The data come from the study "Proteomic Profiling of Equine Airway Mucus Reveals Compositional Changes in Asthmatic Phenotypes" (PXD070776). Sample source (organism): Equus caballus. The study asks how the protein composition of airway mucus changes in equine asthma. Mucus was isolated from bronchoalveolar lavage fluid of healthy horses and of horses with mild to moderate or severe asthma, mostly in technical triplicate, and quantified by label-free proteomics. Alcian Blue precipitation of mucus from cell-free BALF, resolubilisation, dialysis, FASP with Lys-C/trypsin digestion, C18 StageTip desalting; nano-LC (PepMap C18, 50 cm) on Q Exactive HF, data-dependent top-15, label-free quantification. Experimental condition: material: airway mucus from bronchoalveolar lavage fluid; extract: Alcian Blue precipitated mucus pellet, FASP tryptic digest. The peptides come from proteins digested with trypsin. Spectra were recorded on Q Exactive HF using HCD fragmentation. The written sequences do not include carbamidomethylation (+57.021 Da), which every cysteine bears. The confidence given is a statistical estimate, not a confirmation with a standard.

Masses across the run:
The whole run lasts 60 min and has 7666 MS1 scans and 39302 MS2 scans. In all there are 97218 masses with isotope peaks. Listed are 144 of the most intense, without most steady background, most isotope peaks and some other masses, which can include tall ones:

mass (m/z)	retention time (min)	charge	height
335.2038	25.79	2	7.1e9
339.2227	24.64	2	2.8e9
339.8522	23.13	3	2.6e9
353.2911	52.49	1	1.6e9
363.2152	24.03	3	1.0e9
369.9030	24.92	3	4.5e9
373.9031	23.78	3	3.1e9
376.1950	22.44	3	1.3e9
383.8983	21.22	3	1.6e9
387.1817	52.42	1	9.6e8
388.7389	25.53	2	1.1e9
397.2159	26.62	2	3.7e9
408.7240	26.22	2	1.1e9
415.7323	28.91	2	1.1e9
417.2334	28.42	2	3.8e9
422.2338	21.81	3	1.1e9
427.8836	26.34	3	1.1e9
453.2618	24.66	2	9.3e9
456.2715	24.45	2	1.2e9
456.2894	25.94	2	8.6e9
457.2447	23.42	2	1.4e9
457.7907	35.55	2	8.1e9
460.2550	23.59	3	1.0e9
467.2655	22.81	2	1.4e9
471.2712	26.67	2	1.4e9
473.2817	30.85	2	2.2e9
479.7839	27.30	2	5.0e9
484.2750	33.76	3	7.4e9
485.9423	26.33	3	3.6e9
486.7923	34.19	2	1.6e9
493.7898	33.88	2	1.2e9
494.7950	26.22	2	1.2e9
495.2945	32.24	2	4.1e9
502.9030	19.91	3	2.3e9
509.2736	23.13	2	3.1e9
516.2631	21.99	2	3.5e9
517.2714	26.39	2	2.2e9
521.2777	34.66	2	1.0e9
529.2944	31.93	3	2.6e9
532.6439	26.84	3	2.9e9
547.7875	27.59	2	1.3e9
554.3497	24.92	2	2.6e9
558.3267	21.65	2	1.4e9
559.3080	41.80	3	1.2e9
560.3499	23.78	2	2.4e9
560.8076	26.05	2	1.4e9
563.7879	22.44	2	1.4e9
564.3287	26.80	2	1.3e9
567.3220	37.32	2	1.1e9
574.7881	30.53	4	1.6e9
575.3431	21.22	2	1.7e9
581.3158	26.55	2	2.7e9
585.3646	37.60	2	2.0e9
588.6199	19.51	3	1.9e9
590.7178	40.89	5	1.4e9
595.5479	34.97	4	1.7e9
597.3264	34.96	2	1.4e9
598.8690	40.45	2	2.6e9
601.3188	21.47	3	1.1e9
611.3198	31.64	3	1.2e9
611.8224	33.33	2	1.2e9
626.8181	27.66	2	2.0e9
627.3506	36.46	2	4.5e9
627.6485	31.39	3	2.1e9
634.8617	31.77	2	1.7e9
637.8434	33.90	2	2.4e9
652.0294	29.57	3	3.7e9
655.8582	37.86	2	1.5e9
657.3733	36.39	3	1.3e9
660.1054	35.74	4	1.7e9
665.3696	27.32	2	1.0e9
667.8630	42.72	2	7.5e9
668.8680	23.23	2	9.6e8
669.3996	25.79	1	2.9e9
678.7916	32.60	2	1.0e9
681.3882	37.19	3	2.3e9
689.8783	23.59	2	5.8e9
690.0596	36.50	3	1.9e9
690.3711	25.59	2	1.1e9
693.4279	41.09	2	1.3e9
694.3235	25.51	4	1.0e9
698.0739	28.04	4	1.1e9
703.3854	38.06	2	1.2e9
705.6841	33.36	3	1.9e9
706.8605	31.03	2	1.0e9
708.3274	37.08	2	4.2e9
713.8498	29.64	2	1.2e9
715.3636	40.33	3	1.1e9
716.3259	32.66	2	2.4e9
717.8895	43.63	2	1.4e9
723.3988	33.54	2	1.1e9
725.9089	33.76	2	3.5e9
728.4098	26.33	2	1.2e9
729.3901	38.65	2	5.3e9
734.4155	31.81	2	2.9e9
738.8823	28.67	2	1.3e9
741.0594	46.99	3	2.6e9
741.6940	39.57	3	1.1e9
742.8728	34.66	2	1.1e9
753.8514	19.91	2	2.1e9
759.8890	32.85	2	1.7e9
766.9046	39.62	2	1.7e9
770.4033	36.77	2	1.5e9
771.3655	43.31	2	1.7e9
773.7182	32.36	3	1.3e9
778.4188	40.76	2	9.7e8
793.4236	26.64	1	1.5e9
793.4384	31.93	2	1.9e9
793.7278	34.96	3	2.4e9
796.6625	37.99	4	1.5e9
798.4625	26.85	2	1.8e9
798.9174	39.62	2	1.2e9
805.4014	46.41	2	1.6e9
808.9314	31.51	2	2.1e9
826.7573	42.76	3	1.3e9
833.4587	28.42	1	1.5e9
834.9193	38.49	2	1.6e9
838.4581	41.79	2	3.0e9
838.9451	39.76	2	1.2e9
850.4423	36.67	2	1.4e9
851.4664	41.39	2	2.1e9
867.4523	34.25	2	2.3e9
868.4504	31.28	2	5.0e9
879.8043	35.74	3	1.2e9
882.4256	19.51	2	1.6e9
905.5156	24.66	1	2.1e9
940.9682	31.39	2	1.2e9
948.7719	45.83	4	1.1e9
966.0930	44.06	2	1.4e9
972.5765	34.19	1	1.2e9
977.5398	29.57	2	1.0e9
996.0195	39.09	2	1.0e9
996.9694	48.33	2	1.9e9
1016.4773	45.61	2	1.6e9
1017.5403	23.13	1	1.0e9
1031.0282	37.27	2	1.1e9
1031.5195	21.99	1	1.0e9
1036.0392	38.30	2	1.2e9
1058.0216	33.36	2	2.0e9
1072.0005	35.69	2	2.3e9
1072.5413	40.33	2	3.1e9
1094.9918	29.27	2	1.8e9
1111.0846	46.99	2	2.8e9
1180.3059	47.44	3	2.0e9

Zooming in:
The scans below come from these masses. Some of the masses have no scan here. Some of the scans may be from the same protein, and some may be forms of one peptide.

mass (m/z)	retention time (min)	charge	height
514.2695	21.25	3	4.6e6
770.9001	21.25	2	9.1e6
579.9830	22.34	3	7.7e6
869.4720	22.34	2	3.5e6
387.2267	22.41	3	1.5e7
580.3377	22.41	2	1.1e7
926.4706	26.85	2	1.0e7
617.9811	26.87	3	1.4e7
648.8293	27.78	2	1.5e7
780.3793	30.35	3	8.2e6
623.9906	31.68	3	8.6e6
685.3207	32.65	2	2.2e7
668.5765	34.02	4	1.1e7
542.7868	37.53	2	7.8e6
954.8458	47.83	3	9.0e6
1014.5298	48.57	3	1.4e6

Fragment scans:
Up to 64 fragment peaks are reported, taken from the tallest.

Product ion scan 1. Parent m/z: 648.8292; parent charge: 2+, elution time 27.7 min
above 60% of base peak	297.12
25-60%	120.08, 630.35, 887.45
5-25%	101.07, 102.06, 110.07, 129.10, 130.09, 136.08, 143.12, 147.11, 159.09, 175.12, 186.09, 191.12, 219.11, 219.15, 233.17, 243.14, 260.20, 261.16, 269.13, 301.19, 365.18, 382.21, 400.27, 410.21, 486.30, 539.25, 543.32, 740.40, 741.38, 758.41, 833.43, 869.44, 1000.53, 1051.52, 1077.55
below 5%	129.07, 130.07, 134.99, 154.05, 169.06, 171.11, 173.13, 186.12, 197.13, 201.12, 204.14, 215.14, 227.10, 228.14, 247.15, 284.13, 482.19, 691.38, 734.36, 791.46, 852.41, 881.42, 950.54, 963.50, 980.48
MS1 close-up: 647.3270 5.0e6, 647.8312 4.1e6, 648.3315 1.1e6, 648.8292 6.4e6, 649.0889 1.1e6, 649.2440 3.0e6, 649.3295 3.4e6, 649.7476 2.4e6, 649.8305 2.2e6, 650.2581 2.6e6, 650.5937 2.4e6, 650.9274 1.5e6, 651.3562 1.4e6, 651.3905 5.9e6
Suggested sequence: LFVALQGCM(+15.99)NK
Certainty: possible, 45%
From: Very long-chain specific acyl-CoA dehydrogenase, mitochondrial (ACADVL, A0A3Q2H2J1), if the peptide is right
Peak identities: y(1) +K 147.11, b(2) +LF 261.16, y(1)-18 129.10, y(1)-17 130.09, a(2) 233.17, immonium Q 101.07, immonium F 120.08

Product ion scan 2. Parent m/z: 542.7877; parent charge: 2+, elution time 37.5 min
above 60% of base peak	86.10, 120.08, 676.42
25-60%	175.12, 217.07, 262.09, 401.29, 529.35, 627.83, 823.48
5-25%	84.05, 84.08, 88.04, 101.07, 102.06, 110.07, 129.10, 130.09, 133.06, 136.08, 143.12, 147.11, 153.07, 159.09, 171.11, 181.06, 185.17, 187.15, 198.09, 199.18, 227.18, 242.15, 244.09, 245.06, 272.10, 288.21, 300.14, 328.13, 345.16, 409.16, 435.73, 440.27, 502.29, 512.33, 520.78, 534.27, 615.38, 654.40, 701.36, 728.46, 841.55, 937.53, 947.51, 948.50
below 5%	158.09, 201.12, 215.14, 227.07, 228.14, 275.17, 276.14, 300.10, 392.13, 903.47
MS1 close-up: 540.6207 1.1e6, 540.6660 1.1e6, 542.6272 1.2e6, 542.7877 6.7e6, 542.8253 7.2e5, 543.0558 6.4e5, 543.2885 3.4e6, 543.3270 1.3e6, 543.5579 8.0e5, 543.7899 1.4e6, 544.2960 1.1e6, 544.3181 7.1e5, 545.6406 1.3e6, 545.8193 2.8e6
Suggested sequence: M(+15.99)NFFQLLR
Certainty: confident, 99%
From: Chromosome 1 C15orf48 homolog (A0A9R1SP88)
Peak identities: y(1) +R 175.12, y(2) +L 288.21, y(3) +L 401.29, y(4) +Q 529.35, y(5) +F 676.42, y(6) +F 823.48, y(7) +N 937.53, b(2) +M(+15.99)N 262.09, b(3) +F 409.16, y(1)-17 158.09, y(4)-17 512.33, b(2)-64 198.09, b(2)-17 245.06, b(3)-64 345.16, b(3)-17 392.13, precursor-17^2+ 534.27, int(LL-28) 199.18, int(LL) 227.18, int(QL) 242.15, int(FQ) 276.14, immonium Q-17 84.05, immonium L/I 86.10, immonium Q 101.07, immonium F 120.08

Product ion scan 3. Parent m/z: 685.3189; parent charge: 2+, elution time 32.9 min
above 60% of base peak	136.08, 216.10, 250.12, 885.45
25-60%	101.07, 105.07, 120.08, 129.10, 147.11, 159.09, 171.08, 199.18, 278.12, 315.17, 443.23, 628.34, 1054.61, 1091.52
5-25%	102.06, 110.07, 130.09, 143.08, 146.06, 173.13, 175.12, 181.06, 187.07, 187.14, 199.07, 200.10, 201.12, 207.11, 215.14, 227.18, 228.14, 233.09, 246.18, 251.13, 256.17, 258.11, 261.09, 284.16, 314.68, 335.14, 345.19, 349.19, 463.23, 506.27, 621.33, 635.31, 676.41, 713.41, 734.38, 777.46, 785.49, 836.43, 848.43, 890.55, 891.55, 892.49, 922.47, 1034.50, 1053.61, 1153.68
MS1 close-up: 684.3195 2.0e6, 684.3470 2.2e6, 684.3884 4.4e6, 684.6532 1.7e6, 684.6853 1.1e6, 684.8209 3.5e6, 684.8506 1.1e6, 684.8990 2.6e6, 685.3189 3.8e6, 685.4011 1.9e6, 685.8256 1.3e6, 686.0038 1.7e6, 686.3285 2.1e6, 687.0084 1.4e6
Suggested sequence: NYGWNVEEMVK isolated at M+1
Certainty: confident, 99%
From: Thioredoxin reductase 1, cytoplasmic (TXNRD1, A0A9L0S254)
Peak identities: y(1) +K 147.11, y(2) +V 246.18, y(4) +EM 506.27, y(5) +E 635.31, y(6) +V 734.38, y(7) +N 848.43, y(8) +W 1034.50, y(9) +G 1091.52, b(2) +NY 278.12, b(3) +G 335.14, y(1)-18 129.10, y(1)-17 130.09, b(2)-17 261.09, a(2) 250.12, immonium E 102.06, immonium Y 136.08, immonium W 159.09

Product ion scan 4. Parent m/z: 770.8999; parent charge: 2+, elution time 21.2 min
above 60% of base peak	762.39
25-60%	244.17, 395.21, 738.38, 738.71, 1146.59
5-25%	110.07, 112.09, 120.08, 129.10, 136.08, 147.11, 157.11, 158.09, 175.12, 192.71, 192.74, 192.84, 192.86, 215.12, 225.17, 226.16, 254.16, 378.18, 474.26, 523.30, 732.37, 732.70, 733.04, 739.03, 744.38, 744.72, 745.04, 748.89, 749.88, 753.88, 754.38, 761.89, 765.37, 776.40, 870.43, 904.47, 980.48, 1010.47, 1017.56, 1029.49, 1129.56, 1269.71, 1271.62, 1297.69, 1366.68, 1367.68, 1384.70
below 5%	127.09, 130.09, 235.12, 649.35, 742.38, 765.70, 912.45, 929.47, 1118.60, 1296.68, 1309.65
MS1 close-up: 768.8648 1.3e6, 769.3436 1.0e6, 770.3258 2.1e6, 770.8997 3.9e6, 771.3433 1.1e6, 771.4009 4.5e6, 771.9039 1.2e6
Suggested sequence: RINQTYQLEYGR
Certainty: confident, 99%
From: Annexin (ANXA4, F6S9R7)
Peak identities: y(1) +R 175.12, y(3) +YG 395.21, y(8) 1029.49, y(10) +NQ 1271.62, y(11) +I 1384.70, b(6) 776.40, b(7) +Q 904.47, b(8) +L 1017.56, b(9) +E 1146.59, b(10) +Y 1309.65, b(11) +G 1366.68, y(1)-18 157.11, y(1)-17 158.09, y(2)-17 215.12, y(3)-17 378.18, y(11)-17 1367.68, b(9)-17 1129.56, a(9) 1118.60, precursor-18^2+ 761.89, precursor-17^2+ 762.39, immonium R-17 112.09, immonium Y 136.08

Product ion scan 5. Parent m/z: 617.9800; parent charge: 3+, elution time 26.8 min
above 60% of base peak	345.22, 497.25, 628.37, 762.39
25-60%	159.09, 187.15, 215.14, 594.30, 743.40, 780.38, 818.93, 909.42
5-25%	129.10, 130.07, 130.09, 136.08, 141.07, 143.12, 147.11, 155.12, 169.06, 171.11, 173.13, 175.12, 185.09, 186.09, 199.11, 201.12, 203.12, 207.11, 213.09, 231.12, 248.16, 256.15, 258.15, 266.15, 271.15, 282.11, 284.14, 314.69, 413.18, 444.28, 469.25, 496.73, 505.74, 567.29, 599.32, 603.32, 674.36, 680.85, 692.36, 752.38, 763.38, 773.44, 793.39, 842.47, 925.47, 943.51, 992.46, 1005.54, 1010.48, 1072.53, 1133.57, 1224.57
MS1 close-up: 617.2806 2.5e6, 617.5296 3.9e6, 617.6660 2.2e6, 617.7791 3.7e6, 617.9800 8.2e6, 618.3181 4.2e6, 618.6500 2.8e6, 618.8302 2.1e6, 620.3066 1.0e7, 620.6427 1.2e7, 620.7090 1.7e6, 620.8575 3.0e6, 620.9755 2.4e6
Suggested sequence: RNPEPWETVDPSVPTK
Certainty: confident, 99%
From: Chromosome 1 C15orf48 homolog (A0A9R1SP88)
Peak identities: y(1) +K 147.11, y(2) +T 248.16, y(3) +P 345.22, y(4) +V 444.28, y(6) +PS 628.37, y(6)^2+ 314.69, y(7) +D 743.40, y(8) +V 842.47, y(9) +T 943.51, b(2) +RN 271.15, b(4) +PE 497.25, b(5) +P 594.30, b(6) +W 780.38, b(7) +E 909.42, b(8) +T 1010.48, b(8)^2+ 505.74, b(10) +VD 1224.57, y(1)-18 129.10, y(1)-17 130.09, b(8)-18 992.46, b(8)-18^2+ 496.73, a(4) 469.25, a(6) 752.38, int(PT-28) 171.11, int(TV-28) 173.13, int(PS) 185.09, int(PT) 199.11, int(TV) 201.12, int(DP) 213.09, int(PW-28) 256.15, int(PW) 284.14, int(EPW) 413.18, immonium W 159.09

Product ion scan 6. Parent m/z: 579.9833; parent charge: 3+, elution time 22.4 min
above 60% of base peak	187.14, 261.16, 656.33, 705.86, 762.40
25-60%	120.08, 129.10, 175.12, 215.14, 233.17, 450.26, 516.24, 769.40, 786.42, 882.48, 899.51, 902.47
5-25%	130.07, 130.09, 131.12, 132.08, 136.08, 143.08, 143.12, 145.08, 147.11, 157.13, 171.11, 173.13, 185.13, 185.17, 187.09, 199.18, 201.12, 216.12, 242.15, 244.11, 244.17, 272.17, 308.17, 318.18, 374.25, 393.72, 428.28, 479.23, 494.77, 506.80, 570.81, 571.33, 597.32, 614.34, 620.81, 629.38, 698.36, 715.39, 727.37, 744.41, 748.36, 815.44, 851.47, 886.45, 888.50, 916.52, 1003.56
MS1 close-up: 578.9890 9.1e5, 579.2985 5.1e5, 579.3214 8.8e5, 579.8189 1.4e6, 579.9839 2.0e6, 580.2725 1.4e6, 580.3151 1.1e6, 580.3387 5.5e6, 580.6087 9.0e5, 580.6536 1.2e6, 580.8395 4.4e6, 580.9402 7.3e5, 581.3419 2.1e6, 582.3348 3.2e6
Suggested sequence: YSAEKFLIATGERPR
Certainty: confident, 99%
From: Thioredoxin reductase 1, cytoplasmic (TXNRD1, A0A9L0S254)
Peak identities: y(1) +R 175.12, y(2) +P 272.17, y(3) +R 428.28, y(5) +GE 614.34, y(6) +T 715.39, y(7) +A 786.42, y(7)^2+ 393.72, y(8) +I 899.51, y(8)^2+ 450.26, y(9)^2+ +L 506.80, y(5)-17 597.32, y(6)-17 698.36, y(7)-17 769.40, y(8)-17 882.48, y(10)-18^2+ 571.33, int(FLI) 374.25, immonium F 120.08, immonium Y 136.08

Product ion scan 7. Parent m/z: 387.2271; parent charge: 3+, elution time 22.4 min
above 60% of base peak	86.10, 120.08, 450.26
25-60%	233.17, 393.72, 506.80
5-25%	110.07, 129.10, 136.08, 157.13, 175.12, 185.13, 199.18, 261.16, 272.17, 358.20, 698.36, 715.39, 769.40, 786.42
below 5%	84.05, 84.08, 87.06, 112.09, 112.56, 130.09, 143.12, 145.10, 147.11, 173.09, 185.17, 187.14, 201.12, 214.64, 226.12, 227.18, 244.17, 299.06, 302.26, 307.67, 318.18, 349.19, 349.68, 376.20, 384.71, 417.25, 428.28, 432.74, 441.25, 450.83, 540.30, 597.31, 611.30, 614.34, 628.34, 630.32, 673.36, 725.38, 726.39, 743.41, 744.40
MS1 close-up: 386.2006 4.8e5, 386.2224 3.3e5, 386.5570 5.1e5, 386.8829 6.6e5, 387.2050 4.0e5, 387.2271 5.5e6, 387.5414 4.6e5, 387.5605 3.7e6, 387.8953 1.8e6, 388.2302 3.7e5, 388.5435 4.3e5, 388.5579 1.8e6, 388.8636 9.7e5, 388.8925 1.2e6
Compared with scan 6, the neutral mass is about 578.27 Da lighter. Recurring here: scan 6's y(2), y(3), y(5), y(6), y(7), y(7)^2+, y(8)^2+ and y(9)^2+.
Suggested sequence: FLIATGERPR
Certainty: confident, 99%
From: Thioredoxin reductase 1, cytoplasmic (TXNRD1, A0A9L0S254)
Peak identities: y(1) +R 175.12, y(2) +P 272.17, y(3) +R 428.28, y(3)^2+ 214.64, y(5) +GE 614.34, y(5)^2+ 307.67, y(6) +T 715.39, y(6)^2+ 358.20, y(7) +A 786.42, y(7)^2+ 393.72, y(8)^2+ +I 450.26, y(9)^2+ +L 506.80, b(2) +FL 261.16, y(4)-17 540.30, y(5)-17 597.31, y(6)-17 698.36, y(6)-18^2+ 349.19, y(6)-17^2+ 349.68, y(7)-17 769.40, y(7)-18^2+ 384.71, y(8)-18^2+ 441.25, a(2) 233.17, int(AT-28) 145.10, int(IA-28) 157.13, int(AT) 173.09, int(IA) 185.13, int(LI-28) 199.18, int(LI) 227.18, immonium E-18 84.05, immonium L/I 86.10, immonium R-17 112.09, immonium F 120.08

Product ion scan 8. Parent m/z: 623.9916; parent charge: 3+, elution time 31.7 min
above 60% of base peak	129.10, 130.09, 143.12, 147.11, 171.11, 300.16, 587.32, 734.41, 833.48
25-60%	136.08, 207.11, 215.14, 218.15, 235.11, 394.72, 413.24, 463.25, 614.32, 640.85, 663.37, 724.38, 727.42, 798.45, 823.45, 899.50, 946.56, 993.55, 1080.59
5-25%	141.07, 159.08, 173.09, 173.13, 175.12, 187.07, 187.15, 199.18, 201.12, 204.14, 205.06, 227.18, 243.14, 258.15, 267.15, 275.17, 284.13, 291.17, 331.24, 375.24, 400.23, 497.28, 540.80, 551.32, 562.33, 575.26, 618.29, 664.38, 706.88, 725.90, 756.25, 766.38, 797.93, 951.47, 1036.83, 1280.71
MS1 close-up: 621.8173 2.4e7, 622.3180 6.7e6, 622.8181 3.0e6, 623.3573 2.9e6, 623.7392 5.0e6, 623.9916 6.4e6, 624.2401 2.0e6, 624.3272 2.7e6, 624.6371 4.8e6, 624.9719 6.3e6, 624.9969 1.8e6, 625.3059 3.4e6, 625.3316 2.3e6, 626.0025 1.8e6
Suggested sequence: AGM(+15.99)GSGLSLSGIVHPDLSR
Certainty: confident, 99%
From: Very long-chain specific acyl-CoA dehydrogenase, mitochondrial (ACADVL, A0A3Q2H2J1)
Peak identities: y(1) +R 175.12, y(3) +LS 375.24, y(5) +PD 587.32, y(6) +H 724.38, y(7) +V 823.45, y(9) +GI 993.55, y(9)^2+ 497.28, y(10) +S 1080.59, y(10)^2+ 540.80, y(12) +SL 1280.71, y(12)^2+ 640.85, y(14)^2+ +GL 725.90, y(16)^2+ +GS 797.93, int(SGL) 258.15

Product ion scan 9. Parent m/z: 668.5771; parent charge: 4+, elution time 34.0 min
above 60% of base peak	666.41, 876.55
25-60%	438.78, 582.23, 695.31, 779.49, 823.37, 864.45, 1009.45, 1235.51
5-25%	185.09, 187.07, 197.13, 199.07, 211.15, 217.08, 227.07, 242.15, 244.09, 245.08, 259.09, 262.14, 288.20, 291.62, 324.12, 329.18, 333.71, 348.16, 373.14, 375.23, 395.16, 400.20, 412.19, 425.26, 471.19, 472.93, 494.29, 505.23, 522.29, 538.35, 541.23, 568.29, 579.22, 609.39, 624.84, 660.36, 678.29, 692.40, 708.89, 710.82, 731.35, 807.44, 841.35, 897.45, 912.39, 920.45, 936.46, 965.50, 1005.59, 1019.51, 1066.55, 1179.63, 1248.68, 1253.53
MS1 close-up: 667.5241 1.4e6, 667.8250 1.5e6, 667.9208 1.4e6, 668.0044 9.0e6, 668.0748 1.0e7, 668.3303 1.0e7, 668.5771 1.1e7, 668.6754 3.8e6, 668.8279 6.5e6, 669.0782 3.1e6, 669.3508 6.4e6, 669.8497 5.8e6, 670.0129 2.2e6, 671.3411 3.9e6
Suggested sequence: EDPAYVHYYDPAGGEEPLGAIHLR isolated at M+2
Certainty: confident, 99%
From: Pleckstrin (PLEK, A0A9L0T257)
Peak identities: y(2) +LR 288.20, y(3) +H 425.26, y(4) +I 538.35, y(5) +A 609.39, y(6) +G 666.41, y(6)^2+ 333.71, y(7) +L 779.49, y(8) +P 876.55, y(8)^2+ 438.78, y(9) +E 1005.59, y(12) +GGE 1248.68, y(12)^2+ 624.84, y(13)^2+ +A 660.36, y(14)^2+ +P 708.89, y(14)^3+ 472.93, b(2) +ED 245.08, b(10) 1253.53, y(9)-18^2+ 494.29, y(17)-18^2+ 920.45, b(2)-18 227.07, b(3)-18 324.12, b(4)-18 395.16, b(10)-18 1235.51, a(2) 217.08, int(GE) 187.07, int(PL) 211.15, int(LGA) 242.15, int(GGE) 244.09, int(EE) 259.09, int(GGEE) 373.14, int(YVH) 400.20, int(PAGGE) 412.19, int(PAGGEE) 541.23, int(PAYVH) 568.29, int(HYYD) 579.22, int(PAYVHY) 731.35

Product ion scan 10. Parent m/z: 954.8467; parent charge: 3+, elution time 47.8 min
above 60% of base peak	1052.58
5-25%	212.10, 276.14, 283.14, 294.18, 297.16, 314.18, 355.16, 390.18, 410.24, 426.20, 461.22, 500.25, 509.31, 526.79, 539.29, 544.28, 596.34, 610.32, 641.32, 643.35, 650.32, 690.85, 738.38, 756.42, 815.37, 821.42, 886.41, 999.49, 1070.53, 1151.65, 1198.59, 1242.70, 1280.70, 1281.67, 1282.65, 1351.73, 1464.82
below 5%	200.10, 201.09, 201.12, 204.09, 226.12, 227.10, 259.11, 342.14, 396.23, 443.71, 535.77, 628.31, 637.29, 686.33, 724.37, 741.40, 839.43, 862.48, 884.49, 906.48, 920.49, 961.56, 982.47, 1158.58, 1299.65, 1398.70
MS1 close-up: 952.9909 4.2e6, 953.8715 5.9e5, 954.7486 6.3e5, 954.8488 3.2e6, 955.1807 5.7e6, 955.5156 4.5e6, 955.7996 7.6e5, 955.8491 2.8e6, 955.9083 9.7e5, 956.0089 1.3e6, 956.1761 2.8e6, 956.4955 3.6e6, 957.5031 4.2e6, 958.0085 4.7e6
Suggested sequence: FQNAPQEALAQTVLAEVPAQLVSYFK
Certainty: confident, 99%
From: Copine-1 (CPNE1, A0A9L0T4L5)
Peak identities: y(2) +FK 294.18, y(4) +SY 544.28, y(5) +V 643.35, y(7) +QL 884.49, y(9) +PA 1052.58, y(9)^2+ 526.79, y(10) +V 1151.65, y(11) +E 1280.70, y(12) +A 1351.73, y(13) +L 1464.82, b(2) +FQ 276.14, b(3) +N 390.18, b(4) +A 461.22, b(6) +PQ 686.33, b(7) +E 815.37, b(8) +A 886.41, b(9) +L 999.49, b(10) +A 1070.53, b(11) +Q 1198.59, b(13) +TV 1398.70, b(2)-17 259.11, b(9)-17 982.47, int(AQ) 200.10, int(EA) 201.09, int(TV) 201.12, int(PQ) 226.12, int(NAP) 283.14, int(APQ) 297.16, int(EAL) 314.18, int(PQE) 355.16, int(VPAQ) 396.23, int(PAQL) 410.24, int(APQE) 426.20, int(PAQLV) 509.31, int(PQEAL) 539.29, int(PAQLVS) 596.34, int(PQEALA) 610.32

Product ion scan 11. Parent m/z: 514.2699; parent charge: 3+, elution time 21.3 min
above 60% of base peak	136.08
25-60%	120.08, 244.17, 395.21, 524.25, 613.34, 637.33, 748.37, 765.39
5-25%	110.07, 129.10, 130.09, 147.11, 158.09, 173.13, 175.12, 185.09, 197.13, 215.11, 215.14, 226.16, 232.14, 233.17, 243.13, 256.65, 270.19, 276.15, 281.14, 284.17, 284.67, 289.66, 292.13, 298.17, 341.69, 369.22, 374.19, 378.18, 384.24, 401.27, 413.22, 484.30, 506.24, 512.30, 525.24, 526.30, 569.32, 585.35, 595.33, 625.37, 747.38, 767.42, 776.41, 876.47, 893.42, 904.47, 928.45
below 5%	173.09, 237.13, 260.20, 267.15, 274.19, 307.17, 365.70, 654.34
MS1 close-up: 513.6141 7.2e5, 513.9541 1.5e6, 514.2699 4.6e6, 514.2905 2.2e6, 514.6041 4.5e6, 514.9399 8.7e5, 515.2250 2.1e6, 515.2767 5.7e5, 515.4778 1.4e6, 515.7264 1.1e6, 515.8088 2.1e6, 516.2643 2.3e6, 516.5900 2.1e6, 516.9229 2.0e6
Same neutral mass as scan 4, at another charge and at about the same time. Shared peaks include that scan's b(6), b(7), y(1) and y(3).
Suggested sequence: RINQTYQLEYGR
Certainty: confident, 99%
From: Annexin (ANXA4, F6S9R7)
Peak identities: y(1) +R 175.12, y(2) +G 232.14, y(3) +Y 395.21, y(4) +E 524.25, y(5) +L 637.33, y(6) +Q 765.39, y(7) +Y 928.45, b(2) +RI 270.19, b(3) +N 384.24, b(4) +Q 512.30, b(4)^2+ 256.65, b(5) +T 613.34, b(5)^2+ 307.17, b(6) +Y 776.41, b(7) +Q 904.47, y(1)-17 158.09, y(2)-17 215.11, y(3)-17 378.18, y(4)-18 506.24, y(6)-18 747.38, y(6)-17 748.37, y(6)-18^2+ 374.19, b(5)-18 595.33, b(5)-18^2+ 298.17, a(4) 484.30, a(5) 585.35, a(7) 876.47, int(LE-28) 215.14, int(LE) 243.13, int(YQ) 292.13, immonium Y 136.08

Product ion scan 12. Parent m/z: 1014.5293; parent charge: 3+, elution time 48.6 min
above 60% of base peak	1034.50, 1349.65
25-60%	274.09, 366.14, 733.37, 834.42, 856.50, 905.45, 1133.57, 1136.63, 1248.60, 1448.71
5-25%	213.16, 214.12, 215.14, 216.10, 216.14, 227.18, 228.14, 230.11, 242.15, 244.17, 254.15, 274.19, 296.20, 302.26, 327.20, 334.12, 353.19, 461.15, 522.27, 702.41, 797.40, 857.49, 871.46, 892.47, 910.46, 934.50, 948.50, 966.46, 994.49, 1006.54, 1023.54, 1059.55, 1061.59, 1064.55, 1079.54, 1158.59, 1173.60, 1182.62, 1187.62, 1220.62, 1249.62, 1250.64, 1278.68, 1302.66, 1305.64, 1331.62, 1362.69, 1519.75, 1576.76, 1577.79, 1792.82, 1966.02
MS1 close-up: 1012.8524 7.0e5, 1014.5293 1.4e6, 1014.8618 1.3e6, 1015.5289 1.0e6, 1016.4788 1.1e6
Suggested sequence: TASQYFVLLLLTDGAVTDVEATCEAVVR
Certainty: confident, 99%
From: Copine-1 (CPNE1, A0A9L0T4L5)
Peak identities: y(2) +VR 274.19, y(6) 733.37, y(7) +T 834.42, y(8) +A 905.45, y(9) +E 1034.50, y(10) +V 1133.57, y(11) +D 1248.60, y(12) +T 1349.65, y(13) +V 1448.71, y(14) +A 1519.75, y(15) +G 1576.76, y(17) +TD 1792.82, b(7) 797.40, b(8) +L 910.46, b(9) +L 1023.54, b(10) +L 1136.63, y(12)-18 1331.62, b(8)-18 892.47, b(9)-17 1006.54, int(VL) 213.16, int(LT) 215.14, int(SQ) 216.10, int(LL) 227.18, int(GAV) 228.14

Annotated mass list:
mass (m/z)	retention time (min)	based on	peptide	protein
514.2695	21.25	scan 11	RINQTYQLEYGR	ANXA4
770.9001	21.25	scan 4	RINQTYQLEYGR	ANXA4
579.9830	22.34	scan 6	YSAEKFLIATGERPR	TXNRD1
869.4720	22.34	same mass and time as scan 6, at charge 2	YSAEKFLIATGERPR	TXNRD1
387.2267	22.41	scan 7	FLIATGERPR	TXNRD1
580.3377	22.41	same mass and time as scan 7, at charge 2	FLIATGERPR	TXNRD1
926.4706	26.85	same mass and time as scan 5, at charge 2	RNPEPWETVDPSVPTK	Chromosome 1 C15orf48 homolog (A0A9R1SP88)
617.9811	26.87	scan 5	RNPEPWETVDPSVPTK	Chromosome 1 C15orf48 homolog (A0A9R1SP88)
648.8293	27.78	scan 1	LFVALQGCM(+15.99)NK (only a guess)	ACADVL, if the peptide is right
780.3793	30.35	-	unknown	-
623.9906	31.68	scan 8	AGM(+15.99)GSGLSLSGIVHPDLSR	ACADVL
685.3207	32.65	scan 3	NYGWNVEEMVK isolated at M+1	TXNRD1
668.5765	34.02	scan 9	EDPAYVHYYDPAGGEEPLGAIHLR isolated at M+2	PLEK
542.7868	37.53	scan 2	M(+15.99)NFFQLLR	Chromosome 1 C15orf48 homolog (A0A9R1SP88)
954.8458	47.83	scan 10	FQNAPQEALAQTVLAEVPAQLVSYFK	CPNE1
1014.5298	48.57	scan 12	TASQYFVLLLLTDGAVTDVEATCEAVVR	CPNE1

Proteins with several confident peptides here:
- Scans 2 and 5: 2 peptides of Chromosome 1 C15orf48 homolog (A0A9R1SP88). These scans cover residues 59-66 and 104-119 of its 141 residues.
- Scans 3, 6 and 7: 3 peptides of Thioredoxin reductase 1, cytoplasmic (TXNRD1, A0A9L0S254). These scans cover residues 199-209 and 266-280 of its 601 residues.
- Scans 10 and 12: 2 peptides of Copine-1 (CPNE1, A0A9L0T4L5). These scans cover residues 444-471 and 523-548 of its 571 residues.